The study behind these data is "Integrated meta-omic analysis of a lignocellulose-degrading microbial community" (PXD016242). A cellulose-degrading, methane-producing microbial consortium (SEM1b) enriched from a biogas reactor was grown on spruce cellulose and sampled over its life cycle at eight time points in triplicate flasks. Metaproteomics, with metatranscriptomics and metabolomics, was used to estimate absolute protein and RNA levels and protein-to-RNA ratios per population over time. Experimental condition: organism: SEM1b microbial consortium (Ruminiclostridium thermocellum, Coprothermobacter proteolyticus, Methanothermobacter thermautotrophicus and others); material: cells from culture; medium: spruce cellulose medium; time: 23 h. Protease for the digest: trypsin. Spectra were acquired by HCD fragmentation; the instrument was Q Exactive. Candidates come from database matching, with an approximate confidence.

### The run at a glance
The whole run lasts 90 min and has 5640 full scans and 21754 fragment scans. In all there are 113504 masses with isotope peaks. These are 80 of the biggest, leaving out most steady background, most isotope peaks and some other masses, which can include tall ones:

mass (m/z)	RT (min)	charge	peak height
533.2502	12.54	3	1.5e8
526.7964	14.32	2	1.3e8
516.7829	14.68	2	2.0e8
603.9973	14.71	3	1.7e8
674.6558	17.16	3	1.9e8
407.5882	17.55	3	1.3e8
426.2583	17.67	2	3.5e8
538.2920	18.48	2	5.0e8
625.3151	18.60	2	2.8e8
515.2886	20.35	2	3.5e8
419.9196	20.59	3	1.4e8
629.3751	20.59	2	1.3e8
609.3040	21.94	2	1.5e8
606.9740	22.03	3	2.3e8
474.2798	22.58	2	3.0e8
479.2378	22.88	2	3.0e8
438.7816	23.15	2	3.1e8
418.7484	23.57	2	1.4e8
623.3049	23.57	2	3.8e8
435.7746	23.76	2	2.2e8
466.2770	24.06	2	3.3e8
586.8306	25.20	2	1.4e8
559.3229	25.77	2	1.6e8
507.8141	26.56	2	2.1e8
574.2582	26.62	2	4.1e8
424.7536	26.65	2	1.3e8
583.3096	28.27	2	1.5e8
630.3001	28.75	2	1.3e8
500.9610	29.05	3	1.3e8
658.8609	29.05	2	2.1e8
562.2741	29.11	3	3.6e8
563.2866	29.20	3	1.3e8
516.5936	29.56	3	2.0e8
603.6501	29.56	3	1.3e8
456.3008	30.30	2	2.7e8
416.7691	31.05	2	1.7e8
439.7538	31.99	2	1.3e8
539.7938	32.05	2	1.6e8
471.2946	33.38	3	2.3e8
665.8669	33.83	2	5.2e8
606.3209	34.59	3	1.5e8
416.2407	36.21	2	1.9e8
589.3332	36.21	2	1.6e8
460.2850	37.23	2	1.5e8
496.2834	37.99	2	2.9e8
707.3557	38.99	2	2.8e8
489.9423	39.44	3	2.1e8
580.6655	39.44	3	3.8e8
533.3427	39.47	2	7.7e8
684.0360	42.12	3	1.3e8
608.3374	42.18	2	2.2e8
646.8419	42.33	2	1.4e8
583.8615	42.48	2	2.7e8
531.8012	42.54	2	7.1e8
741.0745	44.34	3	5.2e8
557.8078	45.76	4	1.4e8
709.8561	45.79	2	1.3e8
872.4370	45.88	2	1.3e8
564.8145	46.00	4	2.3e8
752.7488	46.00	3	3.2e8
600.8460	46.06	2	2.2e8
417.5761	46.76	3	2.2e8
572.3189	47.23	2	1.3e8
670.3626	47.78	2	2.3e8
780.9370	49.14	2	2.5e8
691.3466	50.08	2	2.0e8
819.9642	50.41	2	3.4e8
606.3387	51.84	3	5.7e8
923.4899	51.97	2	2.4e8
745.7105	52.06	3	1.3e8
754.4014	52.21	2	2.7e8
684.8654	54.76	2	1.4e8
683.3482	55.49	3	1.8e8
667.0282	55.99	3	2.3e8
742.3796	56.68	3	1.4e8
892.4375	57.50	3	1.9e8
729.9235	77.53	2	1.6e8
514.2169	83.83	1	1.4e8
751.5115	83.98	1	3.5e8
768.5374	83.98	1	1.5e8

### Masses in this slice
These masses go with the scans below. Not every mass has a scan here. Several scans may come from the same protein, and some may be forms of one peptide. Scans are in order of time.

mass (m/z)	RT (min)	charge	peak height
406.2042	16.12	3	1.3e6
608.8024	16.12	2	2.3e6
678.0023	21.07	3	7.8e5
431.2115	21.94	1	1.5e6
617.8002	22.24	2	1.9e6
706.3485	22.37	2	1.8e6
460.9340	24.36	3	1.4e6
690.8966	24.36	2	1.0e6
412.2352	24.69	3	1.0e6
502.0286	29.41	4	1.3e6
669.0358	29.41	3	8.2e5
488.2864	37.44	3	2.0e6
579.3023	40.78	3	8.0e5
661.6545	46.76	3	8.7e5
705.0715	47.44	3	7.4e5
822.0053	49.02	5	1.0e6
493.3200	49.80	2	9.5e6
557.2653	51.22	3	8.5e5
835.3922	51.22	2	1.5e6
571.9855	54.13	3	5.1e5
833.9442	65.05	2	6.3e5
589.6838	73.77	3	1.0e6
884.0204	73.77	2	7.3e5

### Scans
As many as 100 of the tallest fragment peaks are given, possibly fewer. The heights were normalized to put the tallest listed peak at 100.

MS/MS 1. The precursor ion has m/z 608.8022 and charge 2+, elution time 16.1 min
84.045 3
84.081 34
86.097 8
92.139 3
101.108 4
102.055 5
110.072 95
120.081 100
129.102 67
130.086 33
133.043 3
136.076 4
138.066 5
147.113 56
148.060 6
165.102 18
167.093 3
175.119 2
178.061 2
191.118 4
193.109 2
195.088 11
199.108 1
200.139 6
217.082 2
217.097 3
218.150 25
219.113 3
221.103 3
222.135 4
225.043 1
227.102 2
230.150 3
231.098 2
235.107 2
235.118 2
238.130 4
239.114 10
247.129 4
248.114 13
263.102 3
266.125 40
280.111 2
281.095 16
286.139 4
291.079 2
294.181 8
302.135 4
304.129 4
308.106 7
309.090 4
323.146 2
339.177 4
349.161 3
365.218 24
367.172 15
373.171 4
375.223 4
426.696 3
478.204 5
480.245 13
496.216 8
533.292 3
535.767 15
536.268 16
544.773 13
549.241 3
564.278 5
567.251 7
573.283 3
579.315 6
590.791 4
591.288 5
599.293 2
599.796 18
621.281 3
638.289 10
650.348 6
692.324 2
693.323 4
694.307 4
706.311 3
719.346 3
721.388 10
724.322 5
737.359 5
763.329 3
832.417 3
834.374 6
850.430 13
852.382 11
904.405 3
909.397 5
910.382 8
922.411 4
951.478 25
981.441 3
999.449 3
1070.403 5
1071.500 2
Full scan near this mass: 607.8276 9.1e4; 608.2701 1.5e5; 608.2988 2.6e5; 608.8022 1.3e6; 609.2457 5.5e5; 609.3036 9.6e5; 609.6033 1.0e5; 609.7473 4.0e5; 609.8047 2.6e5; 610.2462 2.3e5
Proposed peptide: AGHTEAAVDFAK
Probability: 99%
From: Riboflavin biosynthesis protein RibBA (ribBA, A3DBL8, Acetivibrio thermocellus)
Fragment ions: immonium E-H2O = 84.05, immonium K-NH3 = 84.08, immonium K = 101.11, immonium E = 102.06, immonium H = 110.07, immonium F = 120.08, y1-H2O = 129.10, y1-NH3 = 130.09, y1 = 147.11, GH-CO internal = 167.09, FA-CO internal = 191.12, GH internal = 195.09, y2-H2O = 200.14, y2 = 218.15, FA internal = 219.11, HT-H2O internal = 221.10, TE internal = 231.10, DF-CO internal = 235.11, a3 = 238.13, HT internal = 239.11, b3-H2O = 248.11, DF internal = 263.10, b3 = 266.13, AVD internal = 286.14, TEA internal = 302.14, a4 = 339.18, b4-H2O = 349.16, y3 = 365.22, b4 = 367.17, TEAA internal = 373.17, b9^2+ = 426.70, b5-H2O = 478.20, y4 = 480.25, b5 = 496.22, y10-H2O^2+ = 535.77, y10-H2O^2+ iso1 = 536.27, y10^2+ = 544.77, b6-H2O = 549.24, y11-H2O^2+ = 564.28, b6 = 567.25, y11^2+ = 573.28, y5 = 579.32, prec-H2O^2+ = 599.80, b7 = 638.29, y6 = 650.35, b8-H2O = 719.35, y7 = 721.39, b8 = 737.36, y8-H2O = 832.42, b9-H2O = 834.37, y8 = 850.43, b9 = 852.38, y9 = 951.48, b10-H2O = 981.44, b10 = 999.45, y10-NH3 = 1071.50

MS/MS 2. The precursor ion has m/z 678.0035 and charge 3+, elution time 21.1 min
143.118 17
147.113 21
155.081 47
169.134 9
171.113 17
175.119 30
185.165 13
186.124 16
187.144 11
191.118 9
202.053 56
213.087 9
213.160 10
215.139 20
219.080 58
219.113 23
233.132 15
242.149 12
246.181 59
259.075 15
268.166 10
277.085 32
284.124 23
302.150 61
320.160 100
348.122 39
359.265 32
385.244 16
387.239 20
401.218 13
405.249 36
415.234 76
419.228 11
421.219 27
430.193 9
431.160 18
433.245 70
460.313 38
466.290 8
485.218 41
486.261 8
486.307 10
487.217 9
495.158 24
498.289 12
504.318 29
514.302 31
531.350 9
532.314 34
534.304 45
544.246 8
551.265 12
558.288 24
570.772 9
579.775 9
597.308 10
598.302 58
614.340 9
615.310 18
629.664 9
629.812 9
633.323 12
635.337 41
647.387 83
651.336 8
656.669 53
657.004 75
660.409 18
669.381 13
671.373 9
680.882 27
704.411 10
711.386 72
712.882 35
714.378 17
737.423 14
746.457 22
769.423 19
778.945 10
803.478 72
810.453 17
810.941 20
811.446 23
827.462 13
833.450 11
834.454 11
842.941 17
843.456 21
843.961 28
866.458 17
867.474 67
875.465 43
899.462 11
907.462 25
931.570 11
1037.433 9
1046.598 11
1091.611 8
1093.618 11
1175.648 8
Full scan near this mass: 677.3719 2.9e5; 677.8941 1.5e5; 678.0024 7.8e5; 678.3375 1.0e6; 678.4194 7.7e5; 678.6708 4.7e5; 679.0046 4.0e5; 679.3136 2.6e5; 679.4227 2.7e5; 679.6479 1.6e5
Proposed peptide: AM(diox)EMIGKEDKGVLLYM(ox)R
Probability: 60%
Could also be: AMEM(diox)IGKEDKGVLLYM(ox)R (confidence 25%)
The peaks do not settle the modification site.
From: Riboflavin biosynthesis protein RibBA (ribBA, A3DBL8, Acetivibrio thermocellus)
Fragment ions, taking the likeliest candidate: y1 = 175.12, y3-CH4SO = 421.22, y8-CH4SO^2+ = 466.29, y3 = 485.22, b4 = 495.16, y8^2+ = 498.29, y4-CH4SO = 534.30, y4 = 598.30, y5-CH4SO = 647.39, prec-CH4SO^3+ = 656.67, prec-CH4SO^3+ iso1 = 657.00, y12-CH4SO^2+ = 680.88, y5 = 711.39, y12^2+ = 712.88, y13-CH4SO^2+ = 737.42, y6-CH4SO = 746.46, y13^2+ = 769.42, y7-CH4SO = 803.48, y6 = 810.45, y7 = 867.47, y15^2+ = 899.46, y8-CH4SO = 931.57, b9 = 1037.43, y9-CH4SO = 1046.60, y10-CH4SO = 1175.65

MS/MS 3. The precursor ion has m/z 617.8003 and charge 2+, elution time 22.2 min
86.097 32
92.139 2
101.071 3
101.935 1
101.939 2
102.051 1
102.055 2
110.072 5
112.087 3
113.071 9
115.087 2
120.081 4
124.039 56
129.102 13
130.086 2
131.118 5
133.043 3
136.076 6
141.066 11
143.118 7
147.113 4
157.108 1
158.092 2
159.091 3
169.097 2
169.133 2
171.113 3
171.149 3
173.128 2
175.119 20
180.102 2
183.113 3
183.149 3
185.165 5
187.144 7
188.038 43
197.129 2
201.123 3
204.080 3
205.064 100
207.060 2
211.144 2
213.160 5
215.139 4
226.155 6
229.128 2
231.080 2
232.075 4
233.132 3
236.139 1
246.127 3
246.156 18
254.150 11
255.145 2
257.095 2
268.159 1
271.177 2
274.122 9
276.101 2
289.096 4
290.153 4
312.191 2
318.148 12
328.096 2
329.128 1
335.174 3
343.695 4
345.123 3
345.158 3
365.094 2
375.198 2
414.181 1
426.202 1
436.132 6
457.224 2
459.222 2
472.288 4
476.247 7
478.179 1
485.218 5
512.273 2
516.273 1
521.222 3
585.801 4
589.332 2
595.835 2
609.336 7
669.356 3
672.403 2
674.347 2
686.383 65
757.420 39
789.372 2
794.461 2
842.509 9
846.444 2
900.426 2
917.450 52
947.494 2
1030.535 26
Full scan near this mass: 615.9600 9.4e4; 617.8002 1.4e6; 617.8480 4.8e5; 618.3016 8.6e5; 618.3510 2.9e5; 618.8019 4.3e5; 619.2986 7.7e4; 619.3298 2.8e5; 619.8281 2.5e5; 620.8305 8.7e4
Proposed peptide: GM(ox)IC(cam)APITEAR
Probability: 99%
From: Riboflavin biosynthesis protein RibBA (ribBA, A3DBL8, Acetivibrio thermocellus)
Fragment ions: immonium L/I = 86.10, immonium E = 102.06, immonium R-NH3 = 112.09, immonium C(cam) = 133.04, b2-CH4SO = 141.07, y1-H2O = 157.11, y1-NH3 = 158.09, AP internal = 169.10, y1 = 175.12, PI-CO internal = 183.15, IT-CO internal = 187.14, IT-H2O internal = 197.13, C(cam)A-CO internal = 204.08, b2 = 205.06, PI internal = 211.14, IT internal = 215.14, y2-NH3 = 229.13, C(cam)A internal = 232.08, IC(cam)-CO internal = 246.13, y2 = 246.16, b3-CH4SO = 254.15, IC(cam) internal = 274.12, a3 = 290.15, PIT internal = 312.19, b3 = 318.15, C(cam)AP internal = 329.13, y6^2+ = 343.70, IC(cam)A internal = 345.16, y3 = 375.20, b4-CH4SO = 414.18, y4 = 476.25, b4 = 478.18, b5-CH4SO = 485.22, PITEA internal = 512.27, prec-CH4SO^2+ = 585.80, y5 = 589.33, y6-NH3 = 669.36, y6 = 686.38, y7 = 757.42, y8-NH3 = 900.43, y8 = 917.45, y9 = 1030.54

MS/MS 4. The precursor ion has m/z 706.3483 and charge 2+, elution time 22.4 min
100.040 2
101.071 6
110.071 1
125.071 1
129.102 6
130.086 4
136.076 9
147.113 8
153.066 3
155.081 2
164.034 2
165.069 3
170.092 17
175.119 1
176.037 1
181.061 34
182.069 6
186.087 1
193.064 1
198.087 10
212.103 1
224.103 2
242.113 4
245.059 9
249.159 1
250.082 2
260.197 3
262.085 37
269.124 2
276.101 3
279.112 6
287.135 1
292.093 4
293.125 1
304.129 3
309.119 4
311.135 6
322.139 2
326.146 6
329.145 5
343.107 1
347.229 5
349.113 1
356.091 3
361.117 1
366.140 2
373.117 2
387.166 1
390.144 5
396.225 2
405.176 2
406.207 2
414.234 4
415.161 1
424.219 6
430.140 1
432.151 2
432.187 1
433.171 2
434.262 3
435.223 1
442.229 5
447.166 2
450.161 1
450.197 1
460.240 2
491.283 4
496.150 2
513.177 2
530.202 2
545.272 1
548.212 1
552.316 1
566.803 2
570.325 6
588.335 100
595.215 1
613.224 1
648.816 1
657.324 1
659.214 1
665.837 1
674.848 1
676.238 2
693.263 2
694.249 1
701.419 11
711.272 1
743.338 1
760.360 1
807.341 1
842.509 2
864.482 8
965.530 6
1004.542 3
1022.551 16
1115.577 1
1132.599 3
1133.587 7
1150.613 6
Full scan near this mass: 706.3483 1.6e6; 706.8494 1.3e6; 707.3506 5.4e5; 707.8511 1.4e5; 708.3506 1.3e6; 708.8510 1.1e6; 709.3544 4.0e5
Proposed peptide: none found

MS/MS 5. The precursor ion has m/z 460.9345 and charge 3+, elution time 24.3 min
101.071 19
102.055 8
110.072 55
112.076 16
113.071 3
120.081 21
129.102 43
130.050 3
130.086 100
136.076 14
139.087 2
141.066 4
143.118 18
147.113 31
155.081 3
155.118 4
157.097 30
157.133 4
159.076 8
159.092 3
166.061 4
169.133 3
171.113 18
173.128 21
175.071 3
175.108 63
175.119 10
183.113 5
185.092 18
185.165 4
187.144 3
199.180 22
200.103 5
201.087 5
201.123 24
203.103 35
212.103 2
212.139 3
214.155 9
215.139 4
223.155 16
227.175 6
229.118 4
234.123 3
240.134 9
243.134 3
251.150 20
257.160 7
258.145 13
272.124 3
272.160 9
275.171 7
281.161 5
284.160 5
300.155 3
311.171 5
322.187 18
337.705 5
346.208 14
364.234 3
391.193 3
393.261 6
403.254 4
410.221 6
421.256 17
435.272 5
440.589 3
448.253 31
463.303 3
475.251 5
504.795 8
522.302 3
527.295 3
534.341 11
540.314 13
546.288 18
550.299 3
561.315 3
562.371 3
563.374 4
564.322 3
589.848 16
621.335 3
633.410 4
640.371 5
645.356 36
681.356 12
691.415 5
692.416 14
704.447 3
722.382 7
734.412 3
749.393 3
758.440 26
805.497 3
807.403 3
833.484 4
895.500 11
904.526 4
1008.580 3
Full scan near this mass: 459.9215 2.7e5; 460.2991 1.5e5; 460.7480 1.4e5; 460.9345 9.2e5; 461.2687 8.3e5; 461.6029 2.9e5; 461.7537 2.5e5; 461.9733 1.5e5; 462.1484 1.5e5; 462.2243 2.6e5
Proposed peptide: TTVALHVIAEAQK
Probability: 95%
From: Protein RecA (recA, L7VRB1, Thermoclostridium stercorarium)
Fragment ions: immonium Q = 101.07, immonium E = 102.06, immonium H = 110.07, y1-H2O = 129.10, y1-NH3 = 130.09, VA-CO internal = 143.12, y1 = 147.11, VA internal = 171.11, TV-CO internal = 173.13, a2 = 175.11, TV-H2O internal = 183.11, b2-H2O = 185.09, AQ internal = 200.10, AE internal = 201.09, TV internal = 201.12, b2 = 203.10, LH-CO internal = 223.16, LH internal = 251.15, y2-H2O = 257.16, y2-NH3 = 258.15, AEA internal = 272.12, TVA internal = 272.16, y2 = 275.17, b3-H2O = 284.16, ALH internal = 322.19, y3 = 346.21, VALH internal = 421.26, y8^2+ = 448.25, LHVI internal = 463.30, y4 = 475.25, y9^2+ = 504.80, y10^2+ = 540.31, y5 = 546.29, y11^2+ = 589.85, y12^2+ = 640.37, y7 = 758.44, y8 = 895.50, y9 = 1008.58

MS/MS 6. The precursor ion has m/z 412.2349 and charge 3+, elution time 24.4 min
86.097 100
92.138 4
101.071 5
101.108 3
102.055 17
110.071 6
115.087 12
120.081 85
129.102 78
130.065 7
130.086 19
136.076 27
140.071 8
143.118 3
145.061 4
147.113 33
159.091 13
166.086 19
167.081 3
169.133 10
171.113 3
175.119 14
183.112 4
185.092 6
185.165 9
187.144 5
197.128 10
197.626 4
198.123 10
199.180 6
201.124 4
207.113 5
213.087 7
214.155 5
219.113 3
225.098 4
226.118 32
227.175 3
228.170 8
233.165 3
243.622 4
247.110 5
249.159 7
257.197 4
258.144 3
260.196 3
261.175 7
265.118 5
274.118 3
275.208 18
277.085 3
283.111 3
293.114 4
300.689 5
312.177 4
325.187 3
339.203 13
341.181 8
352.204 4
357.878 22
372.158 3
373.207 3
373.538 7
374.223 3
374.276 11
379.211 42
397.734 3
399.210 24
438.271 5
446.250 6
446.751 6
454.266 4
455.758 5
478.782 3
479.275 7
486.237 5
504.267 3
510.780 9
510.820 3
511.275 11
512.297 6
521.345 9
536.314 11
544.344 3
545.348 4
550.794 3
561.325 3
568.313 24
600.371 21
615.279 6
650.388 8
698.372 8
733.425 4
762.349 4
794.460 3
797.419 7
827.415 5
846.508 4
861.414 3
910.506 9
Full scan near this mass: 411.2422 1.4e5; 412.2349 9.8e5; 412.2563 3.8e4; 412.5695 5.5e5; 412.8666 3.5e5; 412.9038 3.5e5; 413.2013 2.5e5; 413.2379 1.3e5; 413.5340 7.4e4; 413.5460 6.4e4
Proposed peptide: VPQLM(ox)EFVKK
Probability: 99%
From: Riboflavin biosynthesis protein RibBA (ribBA, A3DBL8, Acetivibrio thermocellus)
Fragment ions: immonium L/I = 86.10, immonium Q = 101.07, immonium K = 101.11, immonium E = 102.06, immonium F = 120.08, y1-H2O = 129.10, y1-NH3 = 130.09, y1 = 147.11, a2 = 169.13, b2 = 197.13, PQ-CO internal = 198.12, PQ internal = 226.12, VK internal = 228.17, y2-H2O = 257.20, y4^2+ = 261.18, y2 = 275.21, M(ox)E internal = 277.09, b3 = 325.19, PQL internal = 339.20, y3 = 374.28, y9^3+ = 379.21, b4 = 438.27, y7-H2O^2+ = 446.75, y7^2+ = 455.76, PQLM(ox) internal = 486.24, y8-H2O^2+ = 510.78, y8-NH3^2+ = 511.28, y4 = 521.35, y9-CH4SO^2+ = 536.31, y9^2+ = 568.31, PQLM(ox)E internal = 615.28, y5 = 650.39, y6-CH4SO = 733.43, PQLM(ox)EF internal = 762.35, y6 = 797.42, y7-CH4SO = 846.51, b7 = 861.41, y7 = 910.51

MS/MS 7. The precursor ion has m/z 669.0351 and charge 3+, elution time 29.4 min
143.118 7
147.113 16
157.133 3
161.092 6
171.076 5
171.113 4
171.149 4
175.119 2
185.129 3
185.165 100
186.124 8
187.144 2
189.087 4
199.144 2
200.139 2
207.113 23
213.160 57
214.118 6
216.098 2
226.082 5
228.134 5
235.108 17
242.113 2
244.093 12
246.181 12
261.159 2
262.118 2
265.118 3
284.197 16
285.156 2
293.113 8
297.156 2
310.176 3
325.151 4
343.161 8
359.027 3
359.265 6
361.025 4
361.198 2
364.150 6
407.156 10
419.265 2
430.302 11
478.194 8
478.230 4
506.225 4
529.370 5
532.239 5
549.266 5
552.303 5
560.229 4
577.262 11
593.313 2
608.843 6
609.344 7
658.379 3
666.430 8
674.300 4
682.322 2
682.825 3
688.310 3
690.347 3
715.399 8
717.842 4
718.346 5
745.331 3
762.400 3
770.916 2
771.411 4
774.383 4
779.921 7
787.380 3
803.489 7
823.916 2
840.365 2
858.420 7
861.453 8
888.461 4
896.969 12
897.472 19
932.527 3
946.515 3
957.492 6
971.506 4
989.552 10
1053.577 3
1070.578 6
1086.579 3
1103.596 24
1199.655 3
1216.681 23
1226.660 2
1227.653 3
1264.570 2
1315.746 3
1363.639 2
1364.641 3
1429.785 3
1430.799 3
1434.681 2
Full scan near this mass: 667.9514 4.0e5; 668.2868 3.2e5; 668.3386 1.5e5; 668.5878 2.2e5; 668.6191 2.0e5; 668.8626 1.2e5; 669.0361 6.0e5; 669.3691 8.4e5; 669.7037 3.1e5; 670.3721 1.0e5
Proposed peptide: IVAYENVINGEHHVALVK
Probability: 99%
From: Riboflavin biosynthesis protein RibBA (ribBA, A3DBL8, Acetivibrio thermocellus)
Fragment ions: VA-CO internal = 143.12, y1 = 147.11, AL-CO internal = 157.13, VA internal = 171.11, AL internal = 185.13, a2 = 185.17, NV-CO internal = 186.12, IN-CO internal = 200.14, AY-CO internal = 207.11, b2 = 213.16, NV internal = 214.12, EN-CO internal = 216.10, EN-H2O internal = 226.08, IN internal = 228.13, AY internal = 235.11, EN internal = 244.09, y2 = 246.18, YE-CO internal = 265.12, b3 = 284.20, ING internal = 285.16, YE internal = 293.11, ENV-H2O internal = 325.15, ENV internal = 343.16, y3 = 359.27, AYE internal = 364.15, YEN internal = 407.16, y4 = 430.30, AYEN internal = 478.19, YENV internal = 506.23, y5 = 529.37, y10^2+ = 552.30, y11^2+ = 608.84, y11^2+ iso1 = 609.34, y12^2+ = 658.38, y6 = 666.43, b6 = 690.35, y13^2+ = 715.40, y14-H2O^2+ = 770.92, y14-H2O^2+ iso1 = 771.41, y14^2+ = 779.92, y7 = 803.49, b15^2+ = 823.92, y15^2+ = 861.45, y16-NH3^2+ = 888.46, y16^2+ = 896.97, y16^2+ iso1 = 897.47, y8 = 932.53, y9 = 989.55, y10 = 1103.60, y11-NH3 = 1199.66, y11 = 1216.68, y12 = 1315.75, y13 = 1429.79, y13 iso1 = 1430.80

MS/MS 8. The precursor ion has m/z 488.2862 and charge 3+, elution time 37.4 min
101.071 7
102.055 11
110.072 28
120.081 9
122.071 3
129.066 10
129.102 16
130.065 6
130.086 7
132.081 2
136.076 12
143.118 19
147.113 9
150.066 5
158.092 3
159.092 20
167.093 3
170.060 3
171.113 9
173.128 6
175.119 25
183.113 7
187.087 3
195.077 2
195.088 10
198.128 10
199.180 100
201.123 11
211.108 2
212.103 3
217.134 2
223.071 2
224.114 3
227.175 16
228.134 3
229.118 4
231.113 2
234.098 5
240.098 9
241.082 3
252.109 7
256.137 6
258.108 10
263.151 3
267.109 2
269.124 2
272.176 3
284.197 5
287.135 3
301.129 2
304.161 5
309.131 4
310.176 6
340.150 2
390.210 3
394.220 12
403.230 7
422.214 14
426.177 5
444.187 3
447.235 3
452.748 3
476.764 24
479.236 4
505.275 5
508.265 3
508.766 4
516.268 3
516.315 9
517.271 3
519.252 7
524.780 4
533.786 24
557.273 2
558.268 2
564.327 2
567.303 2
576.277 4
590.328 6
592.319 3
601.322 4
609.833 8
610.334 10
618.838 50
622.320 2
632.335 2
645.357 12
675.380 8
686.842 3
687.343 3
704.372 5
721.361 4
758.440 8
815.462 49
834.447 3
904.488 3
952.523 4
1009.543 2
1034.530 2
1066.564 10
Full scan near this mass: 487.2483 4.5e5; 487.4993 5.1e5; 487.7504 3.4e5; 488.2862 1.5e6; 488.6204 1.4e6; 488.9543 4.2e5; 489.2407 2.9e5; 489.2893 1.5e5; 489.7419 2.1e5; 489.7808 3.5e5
Proposed peptide: LIGLGGHGLEIVER
Probability: 99%
From: Riboflavin biosynthesis protein RibBA (ribBA, A3DBL8, Acetivibrio thermocellus)
Fragment ions: immonium E = 102.06, immonium H = 110.07, IG-CO internal = 143.12, y1-NH3 = 158.09, GH-CO internal = 167.09, IG internal = 171.11, y1 = 175.12, GH internal = 195.09, a2 = 199.18, VE-CO internal = 201.12, VE-H2O internal = 211.11, b2 = 227.18, GLG internal = 228.13, VE internal = 229.12, GGH internal = 252.11, b3 = 284.20, y2-NH3 = 287.14, y2 = 304.16, GGHG internal = 309.13, y3 = 403.23, y8^2+ = 476.76, y9^2+ = 505.28, y4 = 516.32, y10-H2O^2+ = 524.78, y10^2+ = 533.79, y11^2+ = 590.33, y12-H2O^2+ = 609.83, y12-H2O^2+ iso1 = 610.33, y12^2+ = 618.84, y5 = 645.36, y13^2+ = 675.38, y6 = 758.44, y7 = 815.46, y8 = 952.52, y9 = 1009.54, y10 = 1066.56

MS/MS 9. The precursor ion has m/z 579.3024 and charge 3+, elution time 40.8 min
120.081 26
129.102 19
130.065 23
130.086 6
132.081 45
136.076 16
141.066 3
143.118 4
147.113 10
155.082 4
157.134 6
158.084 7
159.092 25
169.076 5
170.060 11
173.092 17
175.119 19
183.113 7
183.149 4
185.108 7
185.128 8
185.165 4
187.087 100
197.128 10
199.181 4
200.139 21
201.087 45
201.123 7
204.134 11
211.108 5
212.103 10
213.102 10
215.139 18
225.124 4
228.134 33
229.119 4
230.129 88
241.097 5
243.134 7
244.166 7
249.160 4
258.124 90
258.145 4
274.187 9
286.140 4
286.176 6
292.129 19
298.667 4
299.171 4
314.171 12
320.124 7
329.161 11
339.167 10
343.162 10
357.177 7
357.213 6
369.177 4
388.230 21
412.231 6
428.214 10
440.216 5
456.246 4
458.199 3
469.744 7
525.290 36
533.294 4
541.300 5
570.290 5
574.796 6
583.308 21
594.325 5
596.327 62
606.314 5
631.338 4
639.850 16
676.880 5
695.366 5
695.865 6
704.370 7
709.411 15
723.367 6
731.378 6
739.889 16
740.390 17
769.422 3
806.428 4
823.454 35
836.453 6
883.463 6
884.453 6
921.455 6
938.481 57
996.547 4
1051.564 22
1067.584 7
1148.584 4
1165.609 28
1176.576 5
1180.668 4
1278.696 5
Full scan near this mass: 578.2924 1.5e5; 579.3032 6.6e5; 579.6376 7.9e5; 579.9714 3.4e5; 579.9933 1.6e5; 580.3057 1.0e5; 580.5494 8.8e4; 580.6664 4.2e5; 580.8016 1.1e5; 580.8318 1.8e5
Proposed peptide: AWAEINLDNIAHNVR
Probability: 98%
From: Alanine racemase (alr, L7VMM1, Thermoclostridium stercorarium)
Fragment ions: IA-CO internal = 157.13, immonium W = 159.09, AE-CO internal = 173.09, y1 = 175.12, IA internal = 185.13, IN-CO internal = 200.14, AE internal = 201.09, LD-CO internal = 201.12, EI-CO internal = 215.14, EI-H2O internal = 225.12, IN internal = 228.13, LD internal = 229.12, a2 = 230.13, EI internal = 243.13, b2 = 258.12, y2 = 274.19, y5^2+ = 298.67, NIA internal = 299.17, AEI internal = 314.17, b3 = 329.16, EIN-H2O internal = 339.17, NLD internal = 343.16, EIN internal = 357.18, y3 = 388.23, y7^2+ = 412.23, AEIN internal = 428.21, INLD internal = 456.25, b4 = 458.20, y8^2+ = 469.74, y4 = 525.29, y10-NH3^2+ = 574.80, y10^2+ = 583.31, y5 = 596.33, y11-NH3^2+ = 631.34, y11^2+ = 639.85, y12-H2O^2+ = 695.37, y12-H2O^2+ iso1 = 695.87, y12^2+ = 704.37, y6 = 709.41, y13-NH3^2+ = 731.38, y13^2+ = 739.89, y13^2+ iso1 = 740.39, y7-NH3 = 806.43, y7 = 823.45, y8-NH3 = 921.46, y8 = 938.48, y9 = 1051.56, y10-NH3 = 1148.58, y10 = 1165.61, y11 = 1278.70

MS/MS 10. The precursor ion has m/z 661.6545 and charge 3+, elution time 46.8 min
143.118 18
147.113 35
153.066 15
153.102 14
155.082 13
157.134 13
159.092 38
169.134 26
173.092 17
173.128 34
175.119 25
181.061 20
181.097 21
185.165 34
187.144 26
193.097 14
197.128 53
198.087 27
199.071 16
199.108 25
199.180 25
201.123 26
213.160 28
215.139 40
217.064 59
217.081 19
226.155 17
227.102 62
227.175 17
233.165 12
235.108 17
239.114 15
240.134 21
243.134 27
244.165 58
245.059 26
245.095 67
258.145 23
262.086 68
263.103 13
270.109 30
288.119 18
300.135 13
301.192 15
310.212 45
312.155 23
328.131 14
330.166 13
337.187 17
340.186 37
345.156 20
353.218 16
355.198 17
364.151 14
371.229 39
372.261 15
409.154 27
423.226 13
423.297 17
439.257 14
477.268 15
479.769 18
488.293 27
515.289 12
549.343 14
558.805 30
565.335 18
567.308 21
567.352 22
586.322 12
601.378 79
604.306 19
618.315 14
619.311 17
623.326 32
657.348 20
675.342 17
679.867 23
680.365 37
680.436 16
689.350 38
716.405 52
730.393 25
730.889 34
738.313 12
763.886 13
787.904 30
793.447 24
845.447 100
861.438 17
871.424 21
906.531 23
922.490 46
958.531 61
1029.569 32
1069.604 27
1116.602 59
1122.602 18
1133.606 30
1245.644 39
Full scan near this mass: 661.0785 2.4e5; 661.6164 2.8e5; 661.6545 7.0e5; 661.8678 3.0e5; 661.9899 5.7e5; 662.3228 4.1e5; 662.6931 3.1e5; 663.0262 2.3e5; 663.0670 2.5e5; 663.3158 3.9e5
Proposed peptide: M(ox)NFDTIESAIEDIRQGK
Probability: 99%
From: Riboflavin biosynthesis protein RibBA (ribBA, A3DBL8, Acetivibrio thermocellus)
Fragment ions: y1 = 147.11, b2-CH4SO = 198.09, b2-NH3 = 245.06, b2 = 262.09, y5^2+ = 301.19, DTI-H2O internal = 312.16, DTI internal = 330.17, b3-CH4SO = 345.16, FDT internal = 364.15, b3 = 409.15, y7^2+ = 423.23, y8^2+ = 479.77, y4 = 488.29, y9^2+ = 515.29, y10^2+ = 558.81, y5 = 601.38, y11^2+ = 623.33, y12^2+ = 679.87, y6 = 716.41, y13^2+ = 730.39, y13^2+ iso1 = 730.89, b6 = 738.31, y14^2+ = 787.90, y7 = 845.45, y15^2+ = 861.44, y8 = 958.53, y9 = 1029.57, y10 = 1116.60, y11 = 1245.64
Apparently also in the isolation window: EASIELDGFTLK/2 at m/z 661.85, with b3 = 288.12, y5 = 565.34, y6 = 680.37, y7 = 793.45, y8 = 922.49, y10 = 1122.60

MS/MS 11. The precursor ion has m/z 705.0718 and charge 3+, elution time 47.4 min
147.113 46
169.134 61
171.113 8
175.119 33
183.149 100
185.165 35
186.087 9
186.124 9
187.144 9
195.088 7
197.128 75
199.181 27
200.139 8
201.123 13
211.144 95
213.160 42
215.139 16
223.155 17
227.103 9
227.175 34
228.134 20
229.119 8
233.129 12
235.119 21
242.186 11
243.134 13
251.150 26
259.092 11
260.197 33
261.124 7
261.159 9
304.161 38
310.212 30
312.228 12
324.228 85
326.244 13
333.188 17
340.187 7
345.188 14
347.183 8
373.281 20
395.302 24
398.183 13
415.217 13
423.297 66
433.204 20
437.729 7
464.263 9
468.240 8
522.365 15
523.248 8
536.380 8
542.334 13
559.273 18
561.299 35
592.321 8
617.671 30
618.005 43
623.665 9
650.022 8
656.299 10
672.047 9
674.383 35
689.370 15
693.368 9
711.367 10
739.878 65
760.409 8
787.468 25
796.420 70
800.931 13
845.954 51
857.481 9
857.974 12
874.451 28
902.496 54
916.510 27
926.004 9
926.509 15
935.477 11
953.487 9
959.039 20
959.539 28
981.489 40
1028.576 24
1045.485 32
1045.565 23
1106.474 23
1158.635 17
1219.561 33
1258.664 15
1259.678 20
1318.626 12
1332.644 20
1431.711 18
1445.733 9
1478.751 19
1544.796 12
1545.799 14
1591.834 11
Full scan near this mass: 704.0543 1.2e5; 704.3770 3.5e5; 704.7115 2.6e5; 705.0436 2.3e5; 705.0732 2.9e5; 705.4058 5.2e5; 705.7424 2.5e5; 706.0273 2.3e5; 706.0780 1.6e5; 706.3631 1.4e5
Proposed peptide: VPILVLGYTEPSRAEDIIK
Probability: 99%
From: Alanine racemase (alr, L7VMM1, Thermoclostridium stercorarium)
Fragment ions: y1 = 147.11, a2 = 169.13, y3^2+ = 187.14, b2 = 197.13, y2-H2O = 242.19, y2 = 260.20, b3 = 310.21, PIL internal = 324.23, ILV internal = 326.24, y3 = 373.28, a4 = 395.30, b4 = 423.30, b5 = 522.37, PILVL internal = 536.38, PSRAED internal = 656.30, y18^3+ = 672.05, y12^2+ = 711.37, y13^2+ = 739.88, y14^2+ = 796.42, y15^2+ = 845.95, y16^2+ = 902.50, y17^2+ = 959.04, y17^2+ iso1 = 959.54, y9 = 1028.58, y11 = 1258.66, y11 iso1 = 1259.68, y13 = 1478.75, y14 = 1591.83

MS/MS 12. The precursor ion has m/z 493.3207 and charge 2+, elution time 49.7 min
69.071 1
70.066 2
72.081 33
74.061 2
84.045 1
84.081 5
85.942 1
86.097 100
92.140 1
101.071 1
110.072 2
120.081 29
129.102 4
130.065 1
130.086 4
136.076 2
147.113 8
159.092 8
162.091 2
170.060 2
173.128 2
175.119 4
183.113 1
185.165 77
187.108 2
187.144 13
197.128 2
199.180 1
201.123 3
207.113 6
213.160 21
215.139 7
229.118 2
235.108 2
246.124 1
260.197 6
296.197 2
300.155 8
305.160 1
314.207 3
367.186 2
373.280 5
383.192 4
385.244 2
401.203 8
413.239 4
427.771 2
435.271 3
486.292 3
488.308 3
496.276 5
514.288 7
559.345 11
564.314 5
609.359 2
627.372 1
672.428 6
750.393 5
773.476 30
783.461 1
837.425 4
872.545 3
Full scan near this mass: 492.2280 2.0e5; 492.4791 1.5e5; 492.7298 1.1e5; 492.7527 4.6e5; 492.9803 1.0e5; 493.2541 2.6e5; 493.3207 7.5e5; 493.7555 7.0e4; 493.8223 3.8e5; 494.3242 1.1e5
Proposed peptide: LVTIADLIK
Probability: 99%
From: Riboflavin biosynthesis protein RibBA (ribBA, A3DBL8, Acetivibrio thermocellus)
Fragment ions: immonium V = 72.08, immonium T = 74.06, immonium K-NH3 = 84.08, immonium L/I = 86.10, y1-H2O = 129.10, y1-NH3 = 130.09, y1 = 147.11, VT-CO internal = 173.13, VT-H2O internal = 183.11, a2 = 185.17, TI-CO internal = 187.14, TI-H2O internal = 197.13, VT internal = 201.12, b2 = 213.16, TI internal = 215.14, DL internal = 229.12, y2 = 260.20, b3-H2O = 296.20, IAD internal = 300.16, b3 = 314.21, y3 = 373.28, VTIA internal = 385.24, TIAD internal = 401.20, IADL internal = 413.24, y8-H2O^2+ = 427.77, y4 = 488.31, y5 = 559.35, y6 = 672.43, y7 = 773.48, y8 = 872.55

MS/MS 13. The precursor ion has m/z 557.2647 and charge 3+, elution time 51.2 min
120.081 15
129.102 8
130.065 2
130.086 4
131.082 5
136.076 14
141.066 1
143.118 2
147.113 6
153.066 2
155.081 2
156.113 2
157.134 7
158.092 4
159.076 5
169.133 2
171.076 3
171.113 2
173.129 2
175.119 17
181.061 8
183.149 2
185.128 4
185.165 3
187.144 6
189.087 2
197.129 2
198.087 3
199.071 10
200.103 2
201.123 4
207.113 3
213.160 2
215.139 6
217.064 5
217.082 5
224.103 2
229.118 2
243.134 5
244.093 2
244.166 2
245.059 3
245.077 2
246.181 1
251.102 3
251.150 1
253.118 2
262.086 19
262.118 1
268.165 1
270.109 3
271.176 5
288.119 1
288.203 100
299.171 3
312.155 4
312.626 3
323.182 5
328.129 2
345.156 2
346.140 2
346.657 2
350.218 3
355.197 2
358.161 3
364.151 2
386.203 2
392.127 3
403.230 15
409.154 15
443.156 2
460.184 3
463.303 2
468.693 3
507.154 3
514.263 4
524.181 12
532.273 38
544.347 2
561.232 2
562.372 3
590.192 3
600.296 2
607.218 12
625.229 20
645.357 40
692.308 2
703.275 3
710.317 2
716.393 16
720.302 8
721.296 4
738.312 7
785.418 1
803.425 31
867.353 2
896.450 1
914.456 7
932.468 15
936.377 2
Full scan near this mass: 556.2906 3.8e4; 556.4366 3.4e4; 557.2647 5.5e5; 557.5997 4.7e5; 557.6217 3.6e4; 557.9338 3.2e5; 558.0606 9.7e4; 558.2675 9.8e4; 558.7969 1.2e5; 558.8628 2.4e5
Compared with scan 10, the neutral mass is about 313.17 Da lighter. The peaks in common include that scan's b2, b3 and b6. Moved by the same mass: that scan's y4 to 175.12 (y1 here), y5 to 288.20 (y2 here), y6 to 403.23 (y3 here), y7 to 532.27 (y4 here), y8 to 645.36 (y5 here).
Proposed peptide: M(ox)NFDTIESAIEDIR
Probability: 99%
From: Riboflavin biosynthesis protein RibBA (ribBA, A3DBL8, Acetivibrio thermocellus)
Fragment ions: immonium F = 120.08, SA-CO internal = 131.08, SA-H2O internal = 141.07, AI-CO internal = 157.13, y1-NH3 = 158.09, SA internal = 159.08, y1 = 175.12, AI internal = 185.13, TI-CO internal = 187.14, DT-CO internal = 189.09, TI-H2O internal = 197.13, b2-CH4SO = 198.09, DT-H2O internal = 199.07, DI-CO internal = 201.12, TI internal = 215.14, DT internal = 217.08, DI internal = 229.12, IE internal = 243.13, b2-NH3 = 245.06, ED internal = 245.08, b2 = 262.09, NF internal = 262.12, ESA-H2O internal = 270.11, y2-NH3 = 271.18, ESA internal = 288.12, y2 = 288.20, y5^2+ = 323.18, b3-CH4SO = 345.16, FDT-H2O internal = 346.14, IED internal = 358.16, FDT internal = 364.15, y3-NH3 = 386.20, b3-NH3 = 392.13, y3 = 403.23, b3 = 409.15, b4-CH4SO = 460.18, b4-NH3 = 507.15, y4-H2O = 514.26, b4 = 524.18, y4 = 532.27, b5-CH4SO = 561.23, b5-H2O = 607.22, b5 = 625.23, y5 = 645.36, a6 = 710.32, y6 = 716.39, b6-H2O = 720.30, b6 = 738.31, y7-H2O = 785.42, y7 = 803.43, b7 = 867.35, y8-H2O = 914.46, y8 = 932.47, b8-H2O = 936.38

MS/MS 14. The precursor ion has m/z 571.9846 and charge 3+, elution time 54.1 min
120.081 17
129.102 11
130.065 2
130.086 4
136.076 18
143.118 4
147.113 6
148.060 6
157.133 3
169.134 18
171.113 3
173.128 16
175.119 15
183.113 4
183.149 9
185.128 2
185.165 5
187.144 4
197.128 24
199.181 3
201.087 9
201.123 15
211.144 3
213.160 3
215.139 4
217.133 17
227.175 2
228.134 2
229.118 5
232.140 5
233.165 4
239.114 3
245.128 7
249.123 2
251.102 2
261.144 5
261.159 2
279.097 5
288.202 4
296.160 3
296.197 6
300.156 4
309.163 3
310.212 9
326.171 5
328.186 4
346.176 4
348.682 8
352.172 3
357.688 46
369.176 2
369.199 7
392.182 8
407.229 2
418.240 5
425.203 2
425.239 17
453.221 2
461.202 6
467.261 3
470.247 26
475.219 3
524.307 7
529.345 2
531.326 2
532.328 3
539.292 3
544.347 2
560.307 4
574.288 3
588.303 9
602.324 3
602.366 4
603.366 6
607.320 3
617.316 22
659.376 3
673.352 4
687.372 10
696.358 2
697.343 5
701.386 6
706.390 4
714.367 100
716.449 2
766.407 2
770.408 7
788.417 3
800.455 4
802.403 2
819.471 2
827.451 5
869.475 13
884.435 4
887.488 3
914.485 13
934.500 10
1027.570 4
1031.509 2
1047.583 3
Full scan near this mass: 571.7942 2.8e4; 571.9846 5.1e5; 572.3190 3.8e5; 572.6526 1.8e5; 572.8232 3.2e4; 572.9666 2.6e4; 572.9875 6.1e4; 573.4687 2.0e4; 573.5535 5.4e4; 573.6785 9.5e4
Proposed peptide: VPVLDYLSIPFTHGR
Probability: 99%
From: Glycosyl transferase GT4 family protein (DNK57_01660, A0A842YJK7, Methanothermobacter thermautotrophicus)
Fragment ions: immonium F = 120.08, immonium Y = 136.08, a2 = 169.13, LS-CO internal = 173.13, y1 = 175.12, LS-H2O internal = 183.11, IP-CO internal = 183.15, VL-CO internal = 185.17, b2 = 197.13, LS internal = 201.12, IP internal = 211.14, VL internal = 213.16, PF-CO internal = 217.13, LD internal = 229.12, y2 = 232.14, TH internal = 239.11, PF internal = 245.13, FT internal = 249.12, DY-CO internal = 251.10, DY internal = 279.10, b3 = 296.20, y5-H2O^2+ = 300.16, y5^2+ = 309.16, PVL internal = 310.21, VLD internal = 328.19, PFT internal = 346.18, y6-H2O^2+ = 348.68, y3-NH3 = 352.17, y6^2+ = 357.69, y3 = 369.20, LDY internal = 392.18, PVLD internal = 425.24, y4-NH3 = 453.22, y4 = 470.25, b5 = 524.31, PVLDY internal = 588.30, y5 = 617.32, a6 = 659.38, b6 = 687.37, y6-H2O = 696.36, y6-NH3 = 697.34, PVLDYL internal = 701.39, y6 = 714.37, b14^2+ = 770.41, b7 = 800.46, y7 = 827.45, b8-H2O = 869.48, b8 = 887.49, y8 = 914.49, y9 = 1027.57

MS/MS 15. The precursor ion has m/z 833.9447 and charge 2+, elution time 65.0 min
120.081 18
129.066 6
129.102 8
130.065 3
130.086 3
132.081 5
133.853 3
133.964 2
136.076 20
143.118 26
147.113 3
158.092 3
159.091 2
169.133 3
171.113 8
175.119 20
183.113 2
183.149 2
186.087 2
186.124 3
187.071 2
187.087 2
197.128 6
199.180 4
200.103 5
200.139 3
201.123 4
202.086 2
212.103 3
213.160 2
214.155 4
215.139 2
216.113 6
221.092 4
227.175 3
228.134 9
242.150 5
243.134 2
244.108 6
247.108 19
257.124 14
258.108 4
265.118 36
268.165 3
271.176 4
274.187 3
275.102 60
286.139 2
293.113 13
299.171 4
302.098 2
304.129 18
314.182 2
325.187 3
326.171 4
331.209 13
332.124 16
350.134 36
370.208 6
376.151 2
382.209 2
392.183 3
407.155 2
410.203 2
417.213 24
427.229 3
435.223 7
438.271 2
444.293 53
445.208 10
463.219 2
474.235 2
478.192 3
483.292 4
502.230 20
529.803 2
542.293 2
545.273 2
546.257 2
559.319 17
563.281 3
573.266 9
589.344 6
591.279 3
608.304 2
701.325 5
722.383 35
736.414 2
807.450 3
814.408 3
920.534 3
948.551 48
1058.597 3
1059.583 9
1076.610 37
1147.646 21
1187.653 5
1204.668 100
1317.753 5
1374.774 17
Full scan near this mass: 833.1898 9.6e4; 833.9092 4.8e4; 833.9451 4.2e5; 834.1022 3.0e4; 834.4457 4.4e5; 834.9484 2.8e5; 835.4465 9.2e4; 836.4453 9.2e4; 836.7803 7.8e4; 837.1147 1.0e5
Proposed peptide: EYGIGAQILYDLGVR
Probability: 99%
From: Riboflavin biosynthesis protein RibBA (ribBA, A3DBL8, Acetivibrio thermocellus)
Fragment ions: GA internal = 129.07, immonium Y = 136.08, GI-CO internal = 143.12, y1-NH3 = 158.09, GI internal = 171.11, y1 = 175.12, IL-CO internal = 199.18, AQ internal = 200.10, QI-CO internal = 214.16, YG internal = 221.09, IL internal = 227.18, GIG internal = 228.13, QI internal = 242.15, GAQ internal = 257.12, a2 = 265.12, y2 = 274.19, b2-H2O = 275.10, DLG internal = 286.14, b2 = 293.11, GIGA internal = 299.17, y3-NH3 = 314.18, y3 = 331.21, b3-H2O = 332.12, b3 = 350.13, IGAQ internal = 370.21, LYD internal = 392.18, a4 = 435.22, y4 = 444.29, b4-H2O = 445.21, b4 = 463.22, b5-H2O = 502.23, y9-H2O^2+ = 529.80, y5-NH3 = 542.29, y5 = 559.32, a6 = 563.28, b6-H2O = 573.27, b6 = 591.28, b7-H2O = 701.33, y6 = 722.38, b8-H2O = 814.41, y8 = 948.55, y9-H2O = 1058.60, y9-NH3 = 1059.58, y9 = 1076.61, y10 = 1147.65, y11 = 1204.67, y12 = 1317.75, y13 = 1374.77

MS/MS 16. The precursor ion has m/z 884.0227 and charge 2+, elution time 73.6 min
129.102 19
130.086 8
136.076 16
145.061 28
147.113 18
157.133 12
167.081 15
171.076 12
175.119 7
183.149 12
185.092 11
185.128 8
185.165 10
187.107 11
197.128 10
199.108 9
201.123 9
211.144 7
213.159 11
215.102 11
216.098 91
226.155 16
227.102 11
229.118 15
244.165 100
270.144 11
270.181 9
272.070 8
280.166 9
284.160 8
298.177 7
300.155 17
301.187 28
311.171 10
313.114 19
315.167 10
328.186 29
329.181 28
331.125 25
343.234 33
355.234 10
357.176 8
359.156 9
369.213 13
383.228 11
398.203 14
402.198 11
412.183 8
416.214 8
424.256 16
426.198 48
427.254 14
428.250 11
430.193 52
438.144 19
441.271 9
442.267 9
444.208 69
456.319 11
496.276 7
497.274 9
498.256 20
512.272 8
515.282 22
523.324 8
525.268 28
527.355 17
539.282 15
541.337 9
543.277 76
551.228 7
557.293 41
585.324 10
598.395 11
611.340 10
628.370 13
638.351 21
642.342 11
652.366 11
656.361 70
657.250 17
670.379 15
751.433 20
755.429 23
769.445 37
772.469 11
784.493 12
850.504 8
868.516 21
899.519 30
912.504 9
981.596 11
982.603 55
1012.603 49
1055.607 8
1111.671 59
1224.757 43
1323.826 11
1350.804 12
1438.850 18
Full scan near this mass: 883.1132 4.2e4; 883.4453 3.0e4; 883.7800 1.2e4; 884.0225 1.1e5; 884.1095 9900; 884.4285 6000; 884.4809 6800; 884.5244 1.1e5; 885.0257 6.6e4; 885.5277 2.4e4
Proposed peptide: SGAIDVIVIDSVAALVPK
Probability: 99%
From: Protein RecA (recA, L7VRB1, Thermoclostridium stercorarium)
Fragment ions: y1-H2O = 129.10, y1-NH3 = 130.09, b2 = 145.06, y1 = 147.11, AI-CO internal = 157.13, AI internal = 185.13, VI-CO internal = 185.17, SV internal = 187.11, VP internal = 197.13, ID-CO internal = 201.12, VI internal = 213.16, DV internal = 215.10, b3 = 216.10, y2-H2O = 226.16, ID internal = 229.12, y2 = 244.17, AID internal = 300.16, a4 = 301.19, b4-H2O = 311.17, IDV internal = 328.19, b4 = 329.18, y3 = 343.23, VAAL internal = 355.23, GAID internal = 357.18, a5 = 416.21, b5-H2O = 426.20, DVIV internal = 427.25, IDVI internal = 441.27, b5 = 444.21, y4 = 456.32, a6 = 515.28, b6-H2O = 525.27, y5 = 527.36, b6 = 543.28, y6 = 598.40, a7 = 628.37, b7-H2O = 638.35, b7 = 656.36, b8 = 755.43, y8 = 784.49, b9-H2O = 850.50, b9 = 868.52, y9 = 899.52, y10 = 1012.60, y11 = 1111.67, y12 = 1224.76, y13 = 1323.83, y14 = 1438.85

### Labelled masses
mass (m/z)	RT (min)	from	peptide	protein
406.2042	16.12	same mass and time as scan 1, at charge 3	AGHTEAAVDFAK	ribBA
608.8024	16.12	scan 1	AGHTEAAVDFAK	ribBA
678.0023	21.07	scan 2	AM(diox)EMIGKEDKGVLLYM(ox)R (site uncertain)	ribBA
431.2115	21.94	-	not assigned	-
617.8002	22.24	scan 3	GM(ox)IC(cam)APITEAR	ribBA
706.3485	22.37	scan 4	not assigned	-
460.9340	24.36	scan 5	TTVALHVIAEAQK	recA
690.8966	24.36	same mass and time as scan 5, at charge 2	TTVALHVIAEAQK	recA
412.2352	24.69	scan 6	VPQLM(ox)EFVKK	ribBA
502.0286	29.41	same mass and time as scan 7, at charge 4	IVAYENVINGEHHVALVK	ribBA
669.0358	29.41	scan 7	IVAYENVINGEHHVALVK	ribBA
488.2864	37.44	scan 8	LIGLGGHGLEIVER	ribBA
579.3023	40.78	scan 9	AWAEINLDNIAHNVR	alr
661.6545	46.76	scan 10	M(ox)NFDTIESAIEDIRQGK	ribBA
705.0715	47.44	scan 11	VPILVLGYTEPSRAEDIIK	alr
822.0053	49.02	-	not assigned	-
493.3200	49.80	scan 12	LVTIADLIK	ribBA
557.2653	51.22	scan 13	M(ox)NFDTIESAIEDIR	ribBA
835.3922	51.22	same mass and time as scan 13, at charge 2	M(ox)NFDTIESAIEDIR	ribBA
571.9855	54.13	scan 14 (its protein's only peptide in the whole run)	VPVLDYLSIPFTHGR	Glycosyl transferase GT4 family protein (A0A842YJK7) (rests on one peptide)
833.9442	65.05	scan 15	EYGIGAQILYDLGVR	ribBA
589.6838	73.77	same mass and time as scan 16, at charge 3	SGAIDVIVIDSVAALVPK	recA
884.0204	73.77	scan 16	SGAIDVIVIDSVAALVPK	recA

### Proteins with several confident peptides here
- Scans 1, 2, 3, 6, 7, 8, 10, 12, 13 and 15: 10 peptides of Riboflavin biosynthesis protein RibBA (ribBA, A3DBL8, Acetivibrio thermocellus). These scans cover residues 1-17, 54-64, 140-151, 174-183, 188-196, 222-239, 277-293, 332-346 and 358-371 of its 413 residues.
- Scans 5 and 16: 2 peptides of Protein RecA (recA, L7VRB1, Thermoclostridium stercorarium). These scans cover residues 73-85 and 135-152 of its 345 residues.
- Scans 9 and 11: 2 peptides of Alanine racemase (alr, L7VMM1, Thermoclostridium stercorarium). These scans cover residues 19-33 and 91-109 of its 403 residues.